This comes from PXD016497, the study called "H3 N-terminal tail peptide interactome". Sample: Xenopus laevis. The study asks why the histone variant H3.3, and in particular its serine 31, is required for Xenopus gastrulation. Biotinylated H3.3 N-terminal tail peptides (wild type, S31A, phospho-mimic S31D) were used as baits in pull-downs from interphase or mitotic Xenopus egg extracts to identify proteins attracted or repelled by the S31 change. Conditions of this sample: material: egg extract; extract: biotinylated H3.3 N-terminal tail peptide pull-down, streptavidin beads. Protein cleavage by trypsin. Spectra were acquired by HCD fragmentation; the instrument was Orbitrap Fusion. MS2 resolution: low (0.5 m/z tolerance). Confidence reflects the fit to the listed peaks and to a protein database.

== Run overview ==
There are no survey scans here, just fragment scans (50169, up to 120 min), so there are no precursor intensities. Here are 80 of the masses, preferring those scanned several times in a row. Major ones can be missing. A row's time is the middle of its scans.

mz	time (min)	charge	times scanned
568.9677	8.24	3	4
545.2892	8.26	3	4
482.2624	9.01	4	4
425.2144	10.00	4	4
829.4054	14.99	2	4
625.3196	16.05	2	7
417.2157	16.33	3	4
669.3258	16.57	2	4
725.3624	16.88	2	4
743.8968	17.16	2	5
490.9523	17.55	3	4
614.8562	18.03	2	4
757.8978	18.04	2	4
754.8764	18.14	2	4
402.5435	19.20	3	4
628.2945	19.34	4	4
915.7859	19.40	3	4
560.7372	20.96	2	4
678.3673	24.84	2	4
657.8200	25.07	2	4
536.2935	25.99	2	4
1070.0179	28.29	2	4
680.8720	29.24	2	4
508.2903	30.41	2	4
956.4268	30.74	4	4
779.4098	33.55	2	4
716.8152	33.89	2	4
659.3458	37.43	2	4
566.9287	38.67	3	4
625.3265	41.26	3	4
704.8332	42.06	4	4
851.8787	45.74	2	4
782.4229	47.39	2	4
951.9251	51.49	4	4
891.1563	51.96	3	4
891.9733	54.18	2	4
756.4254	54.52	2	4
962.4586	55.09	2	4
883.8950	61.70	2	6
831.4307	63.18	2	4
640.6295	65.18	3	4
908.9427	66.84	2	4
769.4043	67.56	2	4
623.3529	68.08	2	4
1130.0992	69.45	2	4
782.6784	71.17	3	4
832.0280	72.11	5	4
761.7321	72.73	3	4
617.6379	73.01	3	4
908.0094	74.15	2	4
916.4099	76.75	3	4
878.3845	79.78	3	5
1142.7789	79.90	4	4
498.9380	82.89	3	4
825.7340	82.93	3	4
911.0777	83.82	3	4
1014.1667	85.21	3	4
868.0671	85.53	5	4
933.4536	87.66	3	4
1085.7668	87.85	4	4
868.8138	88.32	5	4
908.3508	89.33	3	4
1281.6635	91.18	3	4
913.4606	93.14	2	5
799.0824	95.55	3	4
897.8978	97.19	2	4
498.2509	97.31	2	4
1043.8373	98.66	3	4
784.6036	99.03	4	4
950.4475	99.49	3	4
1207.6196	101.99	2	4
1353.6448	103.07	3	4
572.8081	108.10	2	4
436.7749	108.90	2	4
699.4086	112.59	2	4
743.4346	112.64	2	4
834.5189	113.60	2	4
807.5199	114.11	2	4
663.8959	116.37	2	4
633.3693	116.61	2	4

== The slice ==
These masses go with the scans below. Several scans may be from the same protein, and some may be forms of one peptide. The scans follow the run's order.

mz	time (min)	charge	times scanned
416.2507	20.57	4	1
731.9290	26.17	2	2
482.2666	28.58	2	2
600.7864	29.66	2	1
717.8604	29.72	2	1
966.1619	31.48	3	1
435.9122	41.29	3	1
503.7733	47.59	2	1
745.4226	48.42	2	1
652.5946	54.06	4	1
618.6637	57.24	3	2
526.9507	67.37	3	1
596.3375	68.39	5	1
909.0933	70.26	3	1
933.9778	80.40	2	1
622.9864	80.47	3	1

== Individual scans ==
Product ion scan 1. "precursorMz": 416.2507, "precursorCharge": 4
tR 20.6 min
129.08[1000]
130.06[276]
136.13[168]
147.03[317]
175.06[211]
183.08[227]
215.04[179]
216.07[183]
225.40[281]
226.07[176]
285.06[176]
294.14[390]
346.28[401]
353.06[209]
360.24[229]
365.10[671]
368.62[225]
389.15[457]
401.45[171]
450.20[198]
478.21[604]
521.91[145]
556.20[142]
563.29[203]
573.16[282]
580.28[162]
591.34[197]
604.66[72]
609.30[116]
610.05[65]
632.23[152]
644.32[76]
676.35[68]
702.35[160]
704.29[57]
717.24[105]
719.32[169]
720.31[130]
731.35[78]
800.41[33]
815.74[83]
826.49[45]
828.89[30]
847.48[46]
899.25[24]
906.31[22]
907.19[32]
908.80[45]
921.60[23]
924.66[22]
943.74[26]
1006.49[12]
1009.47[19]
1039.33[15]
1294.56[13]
Sequence: RHAILQQLENIKAK
Probability: 99%
Interpreted peaks:
147.03 y1
346.28 y3
573.16 y5
702.35 y6
294.14 b2
365.10 b3
183.08 b3 2+
478.21 b4
591.34 b5
719.32 b6
360.24 b6 2+
847.48 b7
556.20 y5-NH3
129.08 a1
450.20 a4
563.29 a5

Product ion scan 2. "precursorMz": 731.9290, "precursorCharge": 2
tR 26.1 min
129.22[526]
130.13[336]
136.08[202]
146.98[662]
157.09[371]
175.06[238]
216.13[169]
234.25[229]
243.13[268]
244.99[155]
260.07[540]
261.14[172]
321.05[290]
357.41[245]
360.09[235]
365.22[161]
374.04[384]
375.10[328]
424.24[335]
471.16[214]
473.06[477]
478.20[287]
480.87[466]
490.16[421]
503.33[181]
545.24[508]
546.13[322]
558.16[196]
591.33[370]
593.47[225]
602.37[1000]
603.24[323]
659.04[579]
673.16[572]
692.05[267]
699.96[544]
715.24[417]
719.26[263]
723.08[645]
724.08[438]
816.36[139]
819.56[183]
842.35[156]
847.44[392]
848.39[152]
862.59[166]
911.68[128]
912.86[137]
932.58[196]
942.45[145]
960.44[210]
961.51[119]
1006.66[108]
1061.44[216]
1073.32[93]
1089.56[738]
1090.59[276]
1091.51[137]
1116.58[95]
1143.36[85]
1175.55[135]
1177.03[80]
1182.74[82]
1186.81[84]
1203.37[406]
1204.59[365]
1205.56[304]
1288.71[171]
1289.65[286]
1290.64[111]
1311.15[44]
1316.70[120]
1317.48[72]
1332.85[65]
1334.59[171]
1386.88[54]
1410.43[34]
Relative to scan 1, the neutral mass is about 199.13 Da lighter. Shared peaks include scan 1's b3, b4, b5, b6, b7 and y1. Shifted by that mass: scan 1's y5 to 374.04 (y3 here), y6 to 503.33 (y4 here).
Sequence: RHAILQQLENIK
Probability: 99%
Interpreted peaks:
146.98 y1
260.07 y2
374.04 y3
503.33 y4
365.22 b3
478.20 b4
591.33 b5
719.26 b6
847.44 b7
424.24 b7 2+
960.44 b8
480.87 b8 2+
1089.56 b9
545.24 b9 2+
1203.37 b10
602.37 b10 2+
1316.70 b11
659.04 b11 2+
243.13 y2-NH3
1289.65 y11-NH3
942.45 b8-H2O
1175.55 a10
129.22 a1 or y1-H2O
1288.71 y11-H2O or a11
723.08 precursor-H2O 2+
848.39 b7 isotope
961.51 b8 isotope
1090.59 b9 isotope
1290.64 y11-NH3 isotope

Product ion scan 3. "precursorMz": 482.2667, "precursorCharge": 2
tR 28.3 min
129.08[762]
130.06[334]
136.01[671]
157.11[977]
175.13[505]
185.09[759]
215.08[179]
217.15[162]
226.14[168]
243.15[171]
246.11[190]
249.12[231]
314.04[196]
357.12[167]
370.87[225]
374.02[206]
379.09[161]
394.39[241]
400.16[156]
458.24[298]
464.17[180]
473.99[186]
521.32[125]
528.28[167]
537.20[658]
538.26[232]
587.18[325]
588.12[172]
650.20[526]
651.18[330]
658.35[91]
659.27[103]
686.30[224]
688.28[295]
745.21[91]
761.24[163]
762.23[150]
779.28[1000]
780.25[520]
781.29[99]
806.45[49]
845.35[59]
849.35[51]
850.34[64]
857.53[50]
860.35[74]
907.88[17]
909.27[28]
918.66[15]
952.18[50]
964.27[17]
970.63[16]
Sequence: ALEIYQAR
Probability: 99%
Interpreted peaks:
175.13 y1
246.11 y2
374.02 y3
537.20 y4
650.20 y5
779.28 y6
185.09 b2
314.04 b3
357.12 y3-NH3
157.11 a2
761.24 y6-H2O or a7
136.01 immonium Y
538.26 y4 isotope
780.25 y6 isotope

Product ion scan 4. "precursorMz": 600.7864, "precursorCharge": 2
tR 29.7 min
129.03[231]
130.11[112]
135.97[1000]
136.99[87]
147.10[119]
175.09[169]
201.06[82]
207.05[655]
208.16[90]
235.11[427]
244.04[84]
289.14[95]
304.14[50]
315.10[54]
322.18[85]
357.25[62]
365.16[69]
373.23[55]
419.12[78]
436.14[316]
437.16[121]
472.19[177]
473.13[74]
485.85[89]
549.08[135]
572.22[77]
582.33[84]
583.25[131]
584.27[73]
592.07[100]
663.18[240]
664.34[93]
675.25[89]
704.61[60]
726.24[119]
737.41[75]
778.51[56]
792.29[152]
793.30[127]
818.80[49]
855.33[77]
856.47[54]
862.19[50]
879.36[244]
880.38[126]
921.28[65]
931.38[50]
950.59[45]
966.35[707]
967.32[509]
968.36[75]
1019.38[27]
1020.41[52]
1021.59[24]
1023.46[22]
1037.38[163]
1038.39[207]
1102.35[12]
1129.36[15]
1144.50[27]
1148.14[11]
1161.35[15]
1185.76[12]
Sequence: YASSENIFNR
Probability: 99%
Interpreted peaks:
175.09 y1
289.14 y2
436.14 y3
549.08 y4
663.18 y5
792.29 y6
879.36 y7
966.35 y8
1037.38 y9
235.11 b2
322.18 b3
419.12 y3-NH3
1019.38 y9-H2O
1020.41 y9-NH3
304.14 b3-H2O
207.05 a2
437.16 y3 isotope
664.34 y5 isotope
880.38 y7 isotope
967.32 y8 isotope
1021.59 y9-NH3 isotope

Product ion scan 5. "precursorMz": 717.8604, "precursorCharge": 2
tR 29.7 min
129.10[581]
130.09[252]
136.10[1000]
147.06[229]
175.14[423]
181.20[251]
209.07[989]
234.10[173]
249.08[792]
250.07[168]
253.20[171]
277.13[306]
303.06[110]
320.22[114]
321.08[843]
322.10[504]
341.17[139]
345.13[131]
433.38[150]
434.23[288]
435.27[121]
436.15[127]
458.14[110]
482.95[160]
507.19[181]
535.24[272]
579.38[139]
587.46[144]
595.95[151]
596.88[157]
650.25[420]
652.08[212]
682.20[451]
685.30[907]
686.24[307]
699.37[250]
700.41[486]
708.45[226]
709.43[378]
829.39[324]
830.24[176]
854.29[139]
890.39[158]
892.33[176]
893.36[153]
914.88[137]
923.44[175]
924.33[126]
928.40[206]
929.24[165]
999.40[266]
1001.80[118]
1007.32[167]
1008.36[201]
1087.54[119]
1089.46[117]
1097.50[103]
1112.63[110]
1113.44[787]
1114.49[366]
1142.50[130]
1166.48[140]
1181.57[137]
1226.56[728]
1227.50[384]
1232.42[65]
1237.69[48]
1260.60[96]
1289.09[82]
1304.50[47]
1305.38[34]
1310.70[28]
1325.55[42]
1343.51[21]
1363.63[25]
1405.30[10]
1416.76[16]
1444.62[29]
Sequence: AHLNAVFSEYQR
Probability: 99%
Interpreted peaks:
175.14 y1
303.06 y2
682.20 y5
829.39 y6
928.40 y7
999.40 y8
1113.44 y9
1226.56 y10
1363.63 y11
209.07 b2
436.15 b4
507.19 b5
1260.60 b11
1232.42 a11
136.10 immonium Y
830.24 y6 isotope
1114.49 y9 isotope
1227.50 y10 isotope

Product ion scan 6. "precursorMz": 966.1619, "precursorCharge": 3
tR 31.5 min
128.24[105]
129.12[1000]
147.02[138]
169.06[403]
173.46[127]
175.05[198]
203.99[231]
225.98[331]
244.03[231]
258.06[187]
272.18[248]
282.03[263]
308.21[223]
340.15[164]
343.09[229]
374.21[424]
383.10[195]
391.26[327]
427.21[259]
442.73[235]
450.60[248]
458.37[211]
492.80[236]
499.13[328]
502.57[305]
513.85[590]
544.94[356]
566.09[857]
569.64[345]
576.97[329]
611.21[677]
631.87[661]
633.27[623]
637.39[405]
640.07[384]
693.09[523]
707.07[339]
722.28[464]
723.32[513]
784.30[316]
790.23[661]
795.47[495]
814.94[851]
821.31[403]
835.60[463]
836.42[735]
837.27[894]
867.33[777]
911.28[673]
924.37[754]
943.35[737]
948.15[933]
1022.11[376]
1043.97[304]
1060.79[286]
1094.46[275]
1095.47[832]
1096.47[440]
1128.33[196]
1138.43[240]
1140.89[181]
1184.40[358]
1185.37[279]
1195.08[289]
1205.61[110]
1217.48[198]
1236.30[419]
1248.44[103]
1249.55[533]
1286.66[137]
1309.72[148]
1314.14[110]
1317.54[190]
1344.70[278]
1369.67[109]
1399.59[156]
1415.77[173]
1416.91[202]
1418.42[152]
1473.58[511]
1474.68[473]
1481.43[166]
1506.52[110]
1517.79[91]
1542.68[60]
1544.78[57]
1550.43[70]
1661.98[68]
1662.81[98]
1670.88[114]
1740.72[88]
Sequence: unassigned

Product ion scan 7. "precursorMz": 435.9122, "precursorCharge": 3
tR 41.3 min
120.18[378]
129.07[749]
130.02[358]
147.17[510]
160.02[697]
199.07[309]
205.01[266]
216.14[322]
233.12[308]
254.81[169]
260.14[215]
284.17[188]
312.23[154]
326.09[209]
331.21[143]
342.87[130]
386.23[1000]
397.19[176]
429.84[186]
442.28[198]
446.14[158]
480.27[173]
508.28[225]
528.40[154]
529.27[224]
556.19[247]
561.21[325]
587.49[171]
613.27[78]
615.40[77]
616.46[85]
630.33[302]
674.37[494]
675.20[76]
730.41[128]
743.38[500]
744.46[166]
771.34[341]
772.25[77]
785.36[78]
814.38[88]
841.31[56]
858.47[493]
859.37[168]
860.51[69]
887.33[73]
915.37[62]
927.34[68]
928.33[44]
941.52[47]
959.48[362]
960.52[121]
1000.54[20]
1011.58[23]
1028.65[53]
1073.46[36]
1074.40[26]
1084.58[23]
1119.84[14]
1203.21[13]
Sequence: MTNTDLTRILK
Probability: 99%
Interpreted peaks:
147.17 y1
260.14 y2
529.27 y4
630.33 y5
743.38 y6
858.47 y7
959.48 y8
480.27 y8 2+
1073.46 y9
233.12 b2
129.07 y1-H2O
613.27 y5-NH3
941.52 y8-H2O
528.40 y9-H2O 2+
915.37 b8-H2O
205.01 a2
744.46 y6 isotope
859.37 y7 isotope
960.52 y8 isotope
1074.40 y9 isotope

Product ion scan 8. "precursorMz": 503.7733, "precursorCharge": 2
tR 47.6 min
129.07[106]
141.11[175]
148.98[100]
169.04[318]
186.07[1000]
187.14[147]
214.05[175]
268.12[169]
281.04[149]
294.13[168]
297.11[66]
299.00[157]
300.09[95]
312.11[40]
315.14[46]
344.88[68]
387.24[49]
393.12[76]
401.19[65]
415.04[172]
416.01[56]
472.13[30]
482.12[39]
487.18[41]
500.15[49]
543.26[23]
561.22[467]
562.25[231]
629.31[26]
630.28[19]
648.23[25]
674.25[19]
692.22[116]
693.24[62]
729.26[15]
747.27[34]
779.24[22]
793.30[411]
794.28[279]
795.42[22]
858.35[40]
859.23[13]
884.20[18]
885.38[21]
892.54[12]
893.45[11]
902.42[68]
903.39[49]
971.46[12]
Sequence: NVTMPAVFK
Probability: 99%
Interpreted peaks:
294.13 y2
393.12 y3
561.22 y5
281.04 y5 2+
692.22 y6
793.30 y7
214.05 b2
315.14 b3
129.07 y1-H2O
297.11 b3-H2O
186.07 a2
562.25 y5 isotope
693.24 y6 isotope

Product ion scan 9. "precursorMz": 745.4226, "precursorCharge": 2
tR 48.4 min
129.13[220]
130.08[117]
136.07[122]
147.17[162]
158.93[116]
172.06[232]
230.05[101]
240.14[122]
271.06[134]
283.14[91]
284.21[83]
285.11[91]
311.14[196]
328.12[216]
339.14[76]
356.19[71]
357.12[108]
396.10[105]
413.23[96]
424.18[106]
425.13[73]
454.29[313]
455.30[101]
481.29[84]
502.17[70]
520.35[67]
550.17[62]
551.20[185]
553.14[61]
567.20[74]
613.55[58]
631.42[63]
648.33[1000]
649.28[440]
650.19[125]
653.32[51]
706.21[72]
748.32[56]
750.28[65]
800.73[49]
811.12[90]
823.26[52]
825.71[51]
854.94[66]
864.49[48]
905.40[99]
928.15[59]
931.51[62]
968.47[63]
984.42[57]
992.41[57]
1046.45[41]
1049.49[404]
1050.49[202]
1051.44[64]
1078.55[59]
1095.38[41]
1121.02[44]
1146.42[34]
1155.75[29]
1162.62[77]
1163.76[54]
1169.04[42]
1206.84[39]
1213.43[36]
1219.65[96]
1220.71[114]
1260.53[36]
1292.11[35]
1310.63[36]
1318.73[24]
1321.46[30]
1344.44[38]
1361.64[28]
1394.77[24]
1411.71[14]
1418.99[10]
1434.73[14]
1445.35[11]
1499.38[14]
Sequence: GNVGIGSSAVPPPPIK
Probability: 99%
Interpreted peaks:
147.17 y1
357.12 y3
454.29 y4
551.20 y5
648.33 y6
905.40 y9
992.41 y10
1049.49 y11
1162.62 y12
1219.65 y13
1318.73 y14
172.06 b2
271.06 b3
328.12 b4
129.13 y1-H2O
339.14 y3-H2O
631.42 y6-NH3
311.14 b4-NH3
424.18 b5-NH3
481.29 b6-NH3
567.20 b7-H2O
1213.43 b14-NH3
413.23 a5
455.30 y4 isotope
649.28 y6 isotope
1050.49 y11 isotope
1163.76 y12 isotope

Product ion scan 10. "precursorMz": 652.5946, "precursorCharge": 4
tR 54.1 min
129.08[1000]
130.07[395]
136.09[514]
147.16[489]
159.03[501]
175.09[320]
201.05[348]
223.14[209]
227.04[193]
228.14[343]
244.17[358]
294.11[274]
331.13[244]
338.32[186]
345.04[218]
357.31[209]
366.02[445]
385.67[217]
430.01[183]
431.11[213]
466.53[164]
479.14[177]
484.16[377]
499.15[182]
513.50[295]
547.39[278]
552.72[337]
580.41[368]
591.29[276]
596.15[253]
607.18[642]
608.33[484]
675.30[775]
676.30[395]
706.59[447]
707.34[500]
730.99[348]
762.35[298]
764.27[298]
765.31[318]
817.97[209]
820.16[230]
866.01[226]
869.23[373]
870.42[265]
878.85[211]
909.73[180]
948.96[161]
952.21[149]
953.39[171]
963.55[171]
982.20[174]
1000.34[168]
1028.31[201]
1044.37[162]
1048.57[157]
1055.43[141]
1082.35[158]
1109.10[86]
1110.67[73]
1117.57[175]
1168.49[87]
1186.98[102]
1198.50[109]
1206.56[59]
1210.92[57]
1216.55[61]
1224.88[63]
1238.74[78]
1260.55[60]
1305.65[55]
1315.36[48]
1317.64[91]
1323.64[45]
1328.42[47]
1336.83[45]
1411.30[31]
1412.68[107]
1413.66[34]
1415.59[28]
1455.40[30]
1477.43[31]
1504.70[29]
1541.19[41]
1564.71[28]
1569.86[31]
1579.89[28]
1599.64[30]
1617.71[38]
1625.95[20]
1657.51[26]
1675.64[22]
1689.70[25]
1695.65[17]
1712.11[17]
Sequence: LDHLTVTATKDPEGFLGHPVNAFK
Probability: 99%
Interpreted peaks:
147.16 y1
294.11 y2
675.30 y6
338.32 y6 2+
869.23 y8
1412.68 y13
707.34 y13 2+
764.27 y14 2+
552.72 y15 3+
878.85 y16 2+
366.02 b3
952.21 b9
1625.95 b15
129.08 y1-H2O
1168.49 y11-H2O
1238.74 y23-H2O 2+
762.35 b7-H2O
730.99 b14-H2O 2+
201.05 a2
479.14 y4 or b4
580.41 b5 or b16 3+
676.30 y6 isotope
870.42 y8 isotope
1413.66 y13 isotope

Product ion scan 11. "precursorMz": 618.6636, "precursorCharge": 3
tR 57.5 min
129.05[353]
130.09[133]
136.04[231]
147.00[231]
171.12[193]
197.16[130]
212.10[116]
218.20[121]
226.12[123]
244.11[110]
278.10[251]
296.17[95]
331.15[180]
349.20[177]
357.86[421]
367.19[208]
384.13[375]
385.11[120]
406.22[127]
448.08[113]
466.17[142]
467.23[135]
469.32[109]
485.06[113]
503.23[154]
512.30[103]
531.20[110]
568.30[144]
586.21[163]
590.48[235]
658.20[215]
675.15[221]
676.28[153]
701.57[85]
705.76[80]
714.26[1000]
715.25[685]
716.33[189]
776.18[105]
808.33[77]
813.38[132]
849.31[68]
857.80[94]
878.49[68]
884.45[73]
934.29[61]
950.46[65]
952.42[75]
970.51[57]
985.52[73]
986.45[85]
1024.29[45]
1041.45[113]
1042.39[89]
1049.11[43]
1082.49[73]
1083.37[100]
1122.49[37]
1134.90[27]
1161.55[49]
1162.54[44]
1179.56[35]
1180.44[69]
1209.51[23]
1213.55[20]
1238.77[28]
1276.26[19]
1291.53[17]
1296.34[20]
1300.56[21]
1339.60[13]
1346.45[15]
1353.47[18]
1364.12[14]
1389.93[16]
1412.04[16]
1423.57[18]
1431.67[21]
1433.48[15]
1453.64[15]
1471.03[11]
Sequence: VGINYQPPTAVPNGDLAK
Probability: 99%
Interpreted peaks:
147.00 y1
218.20 y2
331.15 y3
503.23 y5
714.26 y7
357.86 y7 2+
813.38 y8
884.45 y9
985.52 y10
1082.49 y11
1179.56 y12
590.48 y12 2+
849.31 y16 2+
384.13 b4
675.15 b6
970.51 b9
1041.45 b10
1161.55 y12-H2O
367.19 b4-NH3
658.20 b6-NH3
952.42 b9-H2O
512.30 b10-H2O 2+
1122.49 b11-H2O
129.05 a2 or y1-H2O
136.04 immonium Y
385.11 b4 isotope
1042.39 b10 isotope

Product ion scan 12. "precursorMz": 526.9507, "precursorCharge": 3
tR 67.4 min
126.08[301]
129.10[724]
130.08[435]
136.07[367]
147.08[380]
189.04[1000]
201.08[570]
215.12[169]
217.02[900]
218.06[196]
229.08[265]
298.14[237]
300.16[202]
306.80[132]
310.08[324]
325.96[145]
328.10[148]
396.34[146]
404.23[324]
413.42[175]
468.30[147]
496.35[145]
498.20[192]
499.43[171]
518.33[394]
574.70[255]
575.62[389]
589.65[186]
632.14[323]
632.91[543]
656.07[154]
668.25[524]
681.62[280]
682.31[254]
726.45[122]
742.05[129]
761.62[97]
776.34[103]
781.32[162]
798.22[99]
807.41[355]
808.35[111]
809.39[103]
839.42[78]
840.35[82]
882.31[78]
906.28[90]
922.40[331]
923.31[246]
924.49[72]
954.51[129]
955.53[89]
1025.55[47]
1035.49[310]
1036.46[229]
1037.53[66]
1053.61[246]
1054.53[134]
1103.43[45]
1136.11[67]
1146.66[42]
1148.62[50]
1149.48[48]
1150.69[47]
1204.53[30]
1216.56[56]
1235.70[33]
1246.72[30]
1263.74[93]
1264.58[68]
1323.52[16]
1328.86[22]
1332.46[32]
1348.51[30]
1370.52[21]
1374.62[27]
Sequence: SEVDLLDIRVEYK
Probability: 99%
Interpreted peaks:
147.08 y1
310.08 y2
807.41 y6
404.23 y6 2+
922.40 y7
1035.49 y8
518.33 y8 2+
1148.62 y9
574.70 y9 2+
1263.74 y10
632.14 y10 2+
682.31 y11 2+
498.20 y12 3+
217.02 b2
129.10 y1-H2O
298.14 b3-H2O
189.04 a2
136.07 immonium Y
808.35 y6 isotope
923.31 y7 isotope
1036.46 y8 isotope
1264.58 y10 isotope

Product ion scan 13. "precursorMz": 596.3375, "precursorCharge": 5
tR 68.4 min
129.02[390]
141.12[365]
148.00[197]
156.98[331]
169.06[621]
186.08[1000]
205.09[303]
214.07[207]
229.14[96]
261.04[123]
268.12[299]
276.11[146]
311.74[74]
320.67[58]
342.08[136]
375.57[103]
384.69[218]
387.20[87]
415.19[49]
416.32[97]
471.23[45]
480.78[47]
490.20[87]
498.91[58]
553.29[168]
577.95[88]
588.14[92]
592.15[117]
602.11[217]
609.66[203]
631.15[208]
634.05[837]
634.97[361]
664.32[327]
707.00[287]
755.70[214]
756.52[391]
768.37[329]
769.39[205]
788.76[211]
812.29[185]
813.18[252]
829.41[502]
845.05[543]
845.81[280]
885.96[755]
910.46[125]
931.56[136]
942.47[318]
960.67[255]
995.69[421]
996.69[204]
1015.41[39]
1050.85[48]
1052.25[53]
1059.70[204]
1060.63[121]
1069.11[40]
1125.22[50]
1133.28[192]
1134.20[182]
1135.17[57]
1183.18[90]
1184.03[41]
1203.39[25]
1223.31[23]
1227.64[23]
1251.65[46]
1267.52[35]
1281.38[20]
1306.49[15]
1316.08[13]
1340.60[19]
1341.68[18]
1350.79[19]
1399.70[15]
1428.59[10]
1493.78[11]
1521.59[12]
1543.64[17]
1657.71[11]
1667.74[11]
Sequence: NVTMPAVFKAPIRPDIVNFVHTNLRK
Probability: 98%
Interpreted peaks:
416.32 y3
631.15 y5
768.37 y6
384.69 y6 2+
1227.64 y10
995.69 y17 2+
664.32 y17 3+
707.00 y18 3+
1133.28 y19 2+
1183.18 y20 2+
845.05 y22 3+
214.07 b2
129.02 y1-H2O
1050.85 y18-H2O 2+
1251.65 b12-H2O
186.08 a2
1059.70 y18 2+ or b10
769.39 y6 isotope

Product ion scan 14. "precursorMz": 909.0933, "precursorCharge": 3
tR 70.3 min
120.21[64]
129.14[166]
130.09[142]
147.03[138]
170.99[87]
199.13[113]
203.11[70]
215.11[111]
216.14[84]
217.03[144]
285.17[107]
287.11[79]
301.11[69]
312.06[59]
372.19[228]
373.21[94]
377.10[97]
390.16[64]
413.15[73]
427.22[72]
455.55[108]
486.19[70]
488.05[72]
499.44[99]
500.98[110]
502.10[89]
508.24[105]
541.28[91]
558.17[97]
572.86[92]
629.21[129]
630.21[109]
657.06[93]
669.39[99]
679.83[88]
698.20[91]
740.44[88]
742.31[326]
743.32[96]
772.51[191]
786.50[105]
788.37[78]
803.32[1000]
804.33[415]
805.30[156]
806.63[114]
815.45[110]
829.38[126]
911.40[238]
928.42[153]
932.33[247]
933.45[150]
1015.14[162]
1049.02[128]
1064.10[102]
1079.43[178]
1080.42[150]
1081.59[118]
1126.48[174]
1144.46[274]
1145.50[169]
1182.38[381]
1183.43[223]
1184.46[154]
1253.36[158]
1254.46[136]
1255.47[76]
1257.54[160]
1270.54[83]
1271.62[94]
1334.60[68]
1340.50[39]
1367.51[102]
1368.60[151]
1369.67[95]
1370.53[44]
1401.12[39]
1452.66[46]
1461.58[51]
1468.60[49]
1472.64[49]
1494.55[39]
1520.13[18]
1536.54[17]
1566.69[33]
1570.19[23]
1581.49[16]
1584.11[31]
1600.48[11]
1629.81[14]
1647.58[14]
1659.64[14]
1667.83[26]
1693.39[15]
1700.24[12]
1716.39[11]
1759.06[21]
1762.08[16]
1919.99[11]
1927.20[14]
Sequence: AYHEQLSVSEITNACFEPANQM(ox)VK
Probability: 35%
Other contenders: AYHEQLSVSEITNACFEP(ox)ANQMVK 35%
Interpreted peaks (top candidate):
147.03 y1
803.32 y7
932.33 y8
1079.43 y9
1182.38 y10
1253.36 y11
1367.51 y12
1468.60 y13
1049.02 y19 2+
629.21 b5
742.31 b6
829.38 b7
928.42 b8
508.24 b9 2+
1144.46 b10
572.86 b10 2+
1257.54 b11
679.83 b12 2+
1472.64 b13
772.51 b14 2+
217.03 b2-H2O
911.40 b8-NH3
1126.48 b10-H2O
1340.50 b12-H2O
743.32 b6 isotope
804.33 y7 isotope
933.45 y8 isotope
1080.42 y9 isotope
1145.50 b10 isotope
1183.43 y10 isotope
1254.46 y11 isotope

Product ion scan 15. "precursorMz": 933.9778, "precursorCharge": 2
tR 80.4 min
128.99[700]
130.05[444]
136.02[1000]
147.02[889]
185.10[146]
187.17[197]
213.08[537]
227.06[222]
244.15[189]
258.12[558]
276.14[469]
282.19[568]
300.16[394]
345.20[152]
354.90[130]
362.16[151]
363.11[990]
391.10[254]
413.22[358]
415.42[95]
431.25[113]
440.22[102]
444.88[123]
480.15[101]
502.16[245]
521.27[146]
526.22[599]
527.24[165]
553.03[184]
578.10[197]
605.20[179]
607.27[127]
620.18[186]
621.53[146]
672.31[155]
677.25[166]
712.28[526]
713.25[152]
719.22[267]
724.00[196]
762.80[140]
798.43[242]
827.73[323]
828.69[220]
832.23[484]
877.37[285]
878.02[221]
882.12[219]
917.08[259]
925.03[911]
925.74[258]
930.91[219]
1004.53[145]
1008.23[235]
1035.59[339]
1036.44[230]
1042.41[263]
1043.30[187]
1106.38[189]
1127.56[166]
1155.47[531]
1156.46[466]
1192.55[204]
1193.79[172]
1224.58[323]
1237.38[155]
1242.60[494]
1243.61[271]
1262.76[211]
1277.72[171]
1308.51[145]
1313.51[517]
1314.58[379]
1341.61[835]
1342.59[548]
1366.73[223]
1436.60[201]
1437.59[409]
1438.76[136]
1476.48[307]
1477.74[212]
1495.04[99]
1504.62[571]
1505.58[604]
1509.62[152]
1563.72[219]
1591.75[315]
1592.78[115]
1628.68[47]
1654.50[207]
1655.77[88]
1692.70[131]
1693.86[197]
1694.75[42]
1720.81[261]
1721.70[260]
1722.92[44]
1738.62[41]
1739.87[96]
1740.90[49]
Sequence: (ac)-AVSMACARPLISVYSEK
Probability: 99%
Interpreted peaks:
147.02 y1
276.14 y2
363.11 y3
526.22 y4
712.28 y6
1035.59 y9
1262.76 y11
1436.60 y13
827.73 y15 2+
877.37 y16 2+
213.08 b2
300.16 b3
431.25 b4
502.16 b5
605.20 b6
832.23 b8
1042.41 b10
1155.47 b11
1242.60 b12
1341.61 b13
1504.62 b14
1591.75 b15
1720.81 b16
128.99 y1-H2O
258.12 y2-H2O
345.20 y3-H2O
607.27 y5-H2O
1224.58 b12-H2O
185.10 a2
1127.56 a11
1563.72 a15
925.03 precursor-H2O 2+
136.02 immonium Y
527.24 y4 isotope
713.25 y6 isotope
1036.44 y9 isotope
1043.30 b10 isotope
1156.46 b11 isotope
1243.61 b12 isotope
1342.59 b13 isotope
1505.58 b14 isotope
1592.78 b15 isotope
1721.70 b16 isotope

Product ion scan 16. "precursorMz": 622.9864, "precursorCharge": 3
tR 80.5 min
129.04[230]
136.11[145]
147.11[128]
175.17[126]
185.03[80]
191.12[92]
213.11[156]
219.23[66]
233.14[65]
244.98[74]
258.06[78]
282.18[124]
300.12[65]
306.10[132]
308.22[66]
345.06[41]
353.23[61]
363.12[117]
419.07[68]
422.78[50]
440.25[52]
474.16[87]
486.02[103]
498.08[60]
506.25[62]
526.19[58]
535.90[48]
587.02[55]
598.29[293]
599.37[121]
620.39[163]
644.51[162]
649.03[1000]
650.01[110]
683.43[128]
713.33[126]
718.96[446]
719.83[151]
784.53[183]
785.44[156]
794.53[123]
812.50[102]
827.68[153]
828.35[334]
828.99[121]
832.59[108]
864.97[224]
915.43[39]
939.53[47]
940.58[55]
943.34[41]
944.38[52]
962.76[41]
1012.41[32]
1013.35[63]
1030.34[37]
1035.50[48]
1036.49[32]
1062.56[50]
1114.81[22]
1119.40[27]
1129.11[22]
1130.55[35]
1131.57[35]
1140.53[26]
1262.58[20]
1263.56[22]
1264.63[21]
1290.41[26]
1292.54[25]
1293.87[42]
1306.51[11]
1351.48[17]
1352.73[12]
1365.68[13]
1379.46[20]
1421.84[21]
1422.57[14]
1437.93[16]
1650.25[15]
The same neutral mass as scan 15, in a different charge state and at about the same time. Recurring here: scan 15's b2, b3, b8, y1, y3, y4, y9 and y11.
Sequence: (ac)-AVSMACARPLISVYSEK
Probability: 99%
Interpreted peaks:
147.11 y1
363.12 y3
526.19 y4
1035.50 y9
1262.58 y11
1365.68 y12
683.43 y12 2+
718.96 y13 2+
784.53 y14 2+
828.35 y15 2+
213.11 b2
300.12 b3
832.59 b8
129.04 y1-H2O
258.06 y2-H2O
282.18 b3-H2O
185.03 a2
474.16 a5 or y13-NH3 3+
136.11 immonium Y
1036.49 y9 isotope

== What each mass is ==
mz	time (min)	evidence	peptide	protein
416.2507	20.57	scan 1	RHAILQQLENIKAK	rpl4-b (or a close relative)
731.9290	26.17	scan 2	RHAILQQLENIK	rpl4-b (or a close relative)
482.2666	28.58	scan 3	ALEIYQAR	Kinesin light chain (Q7ZYM0)
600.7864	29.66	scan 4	YASSENIFNR	ppp4r1.L
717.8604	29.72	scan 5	AHLNAVFSEYQR	anxa11.S
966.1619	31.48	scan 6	unknown	-
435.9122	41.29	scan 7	MTNTDLTRILK	rpl4-b (or a close relative)
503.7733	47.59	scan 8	NVTMPAVFK	rpl4-b
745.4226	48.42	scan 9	GNVGIGSSAVPPPPIK	ythdf3.L
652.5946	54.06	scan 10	LDHLTVTATKDPEGFLGHPVNAFK	a variant or close relative of p4ha1.L
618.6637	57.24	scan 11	VGINYQPPTAVPNGDLAK	a variant or close relative of tuba
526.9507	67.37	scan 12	SEVDLLDIRVEYK	anxa11.S
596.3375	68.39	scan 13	NVTMPAVFKAPIRPDIVNFVHTNLRK	rpl4-b
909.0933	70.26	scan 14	AYHEQLSVSEITNACFEPANQM(ox)VK (only a guess)	a variant or close relative of tuba, if the peptide is right
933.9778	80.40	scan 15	(ac)-AVSMACARPLISVYSEK	rpl4-b (or a close relative)
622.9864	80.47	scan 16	(ac)-AVSMACARPLISVYSEK	rpl4-b (or a close relative)

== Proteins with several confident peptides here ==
- Scans 1, 2, 7, 8, 13, 15 and 16: 6 peptides of Large ribosomal subunit protein uL4B (rpl4-b, P02385). These scans cover residues 2-18, 25-50, 288-298 and 341-354 of its 401 residues. 4 of the peptides could also come from a close relative.
- Scans 5 and 12: 2 peptides of Annexin (anxa11.S, Q641H0). These scans cover residues 386-397 and 459-471 of its 502 residues.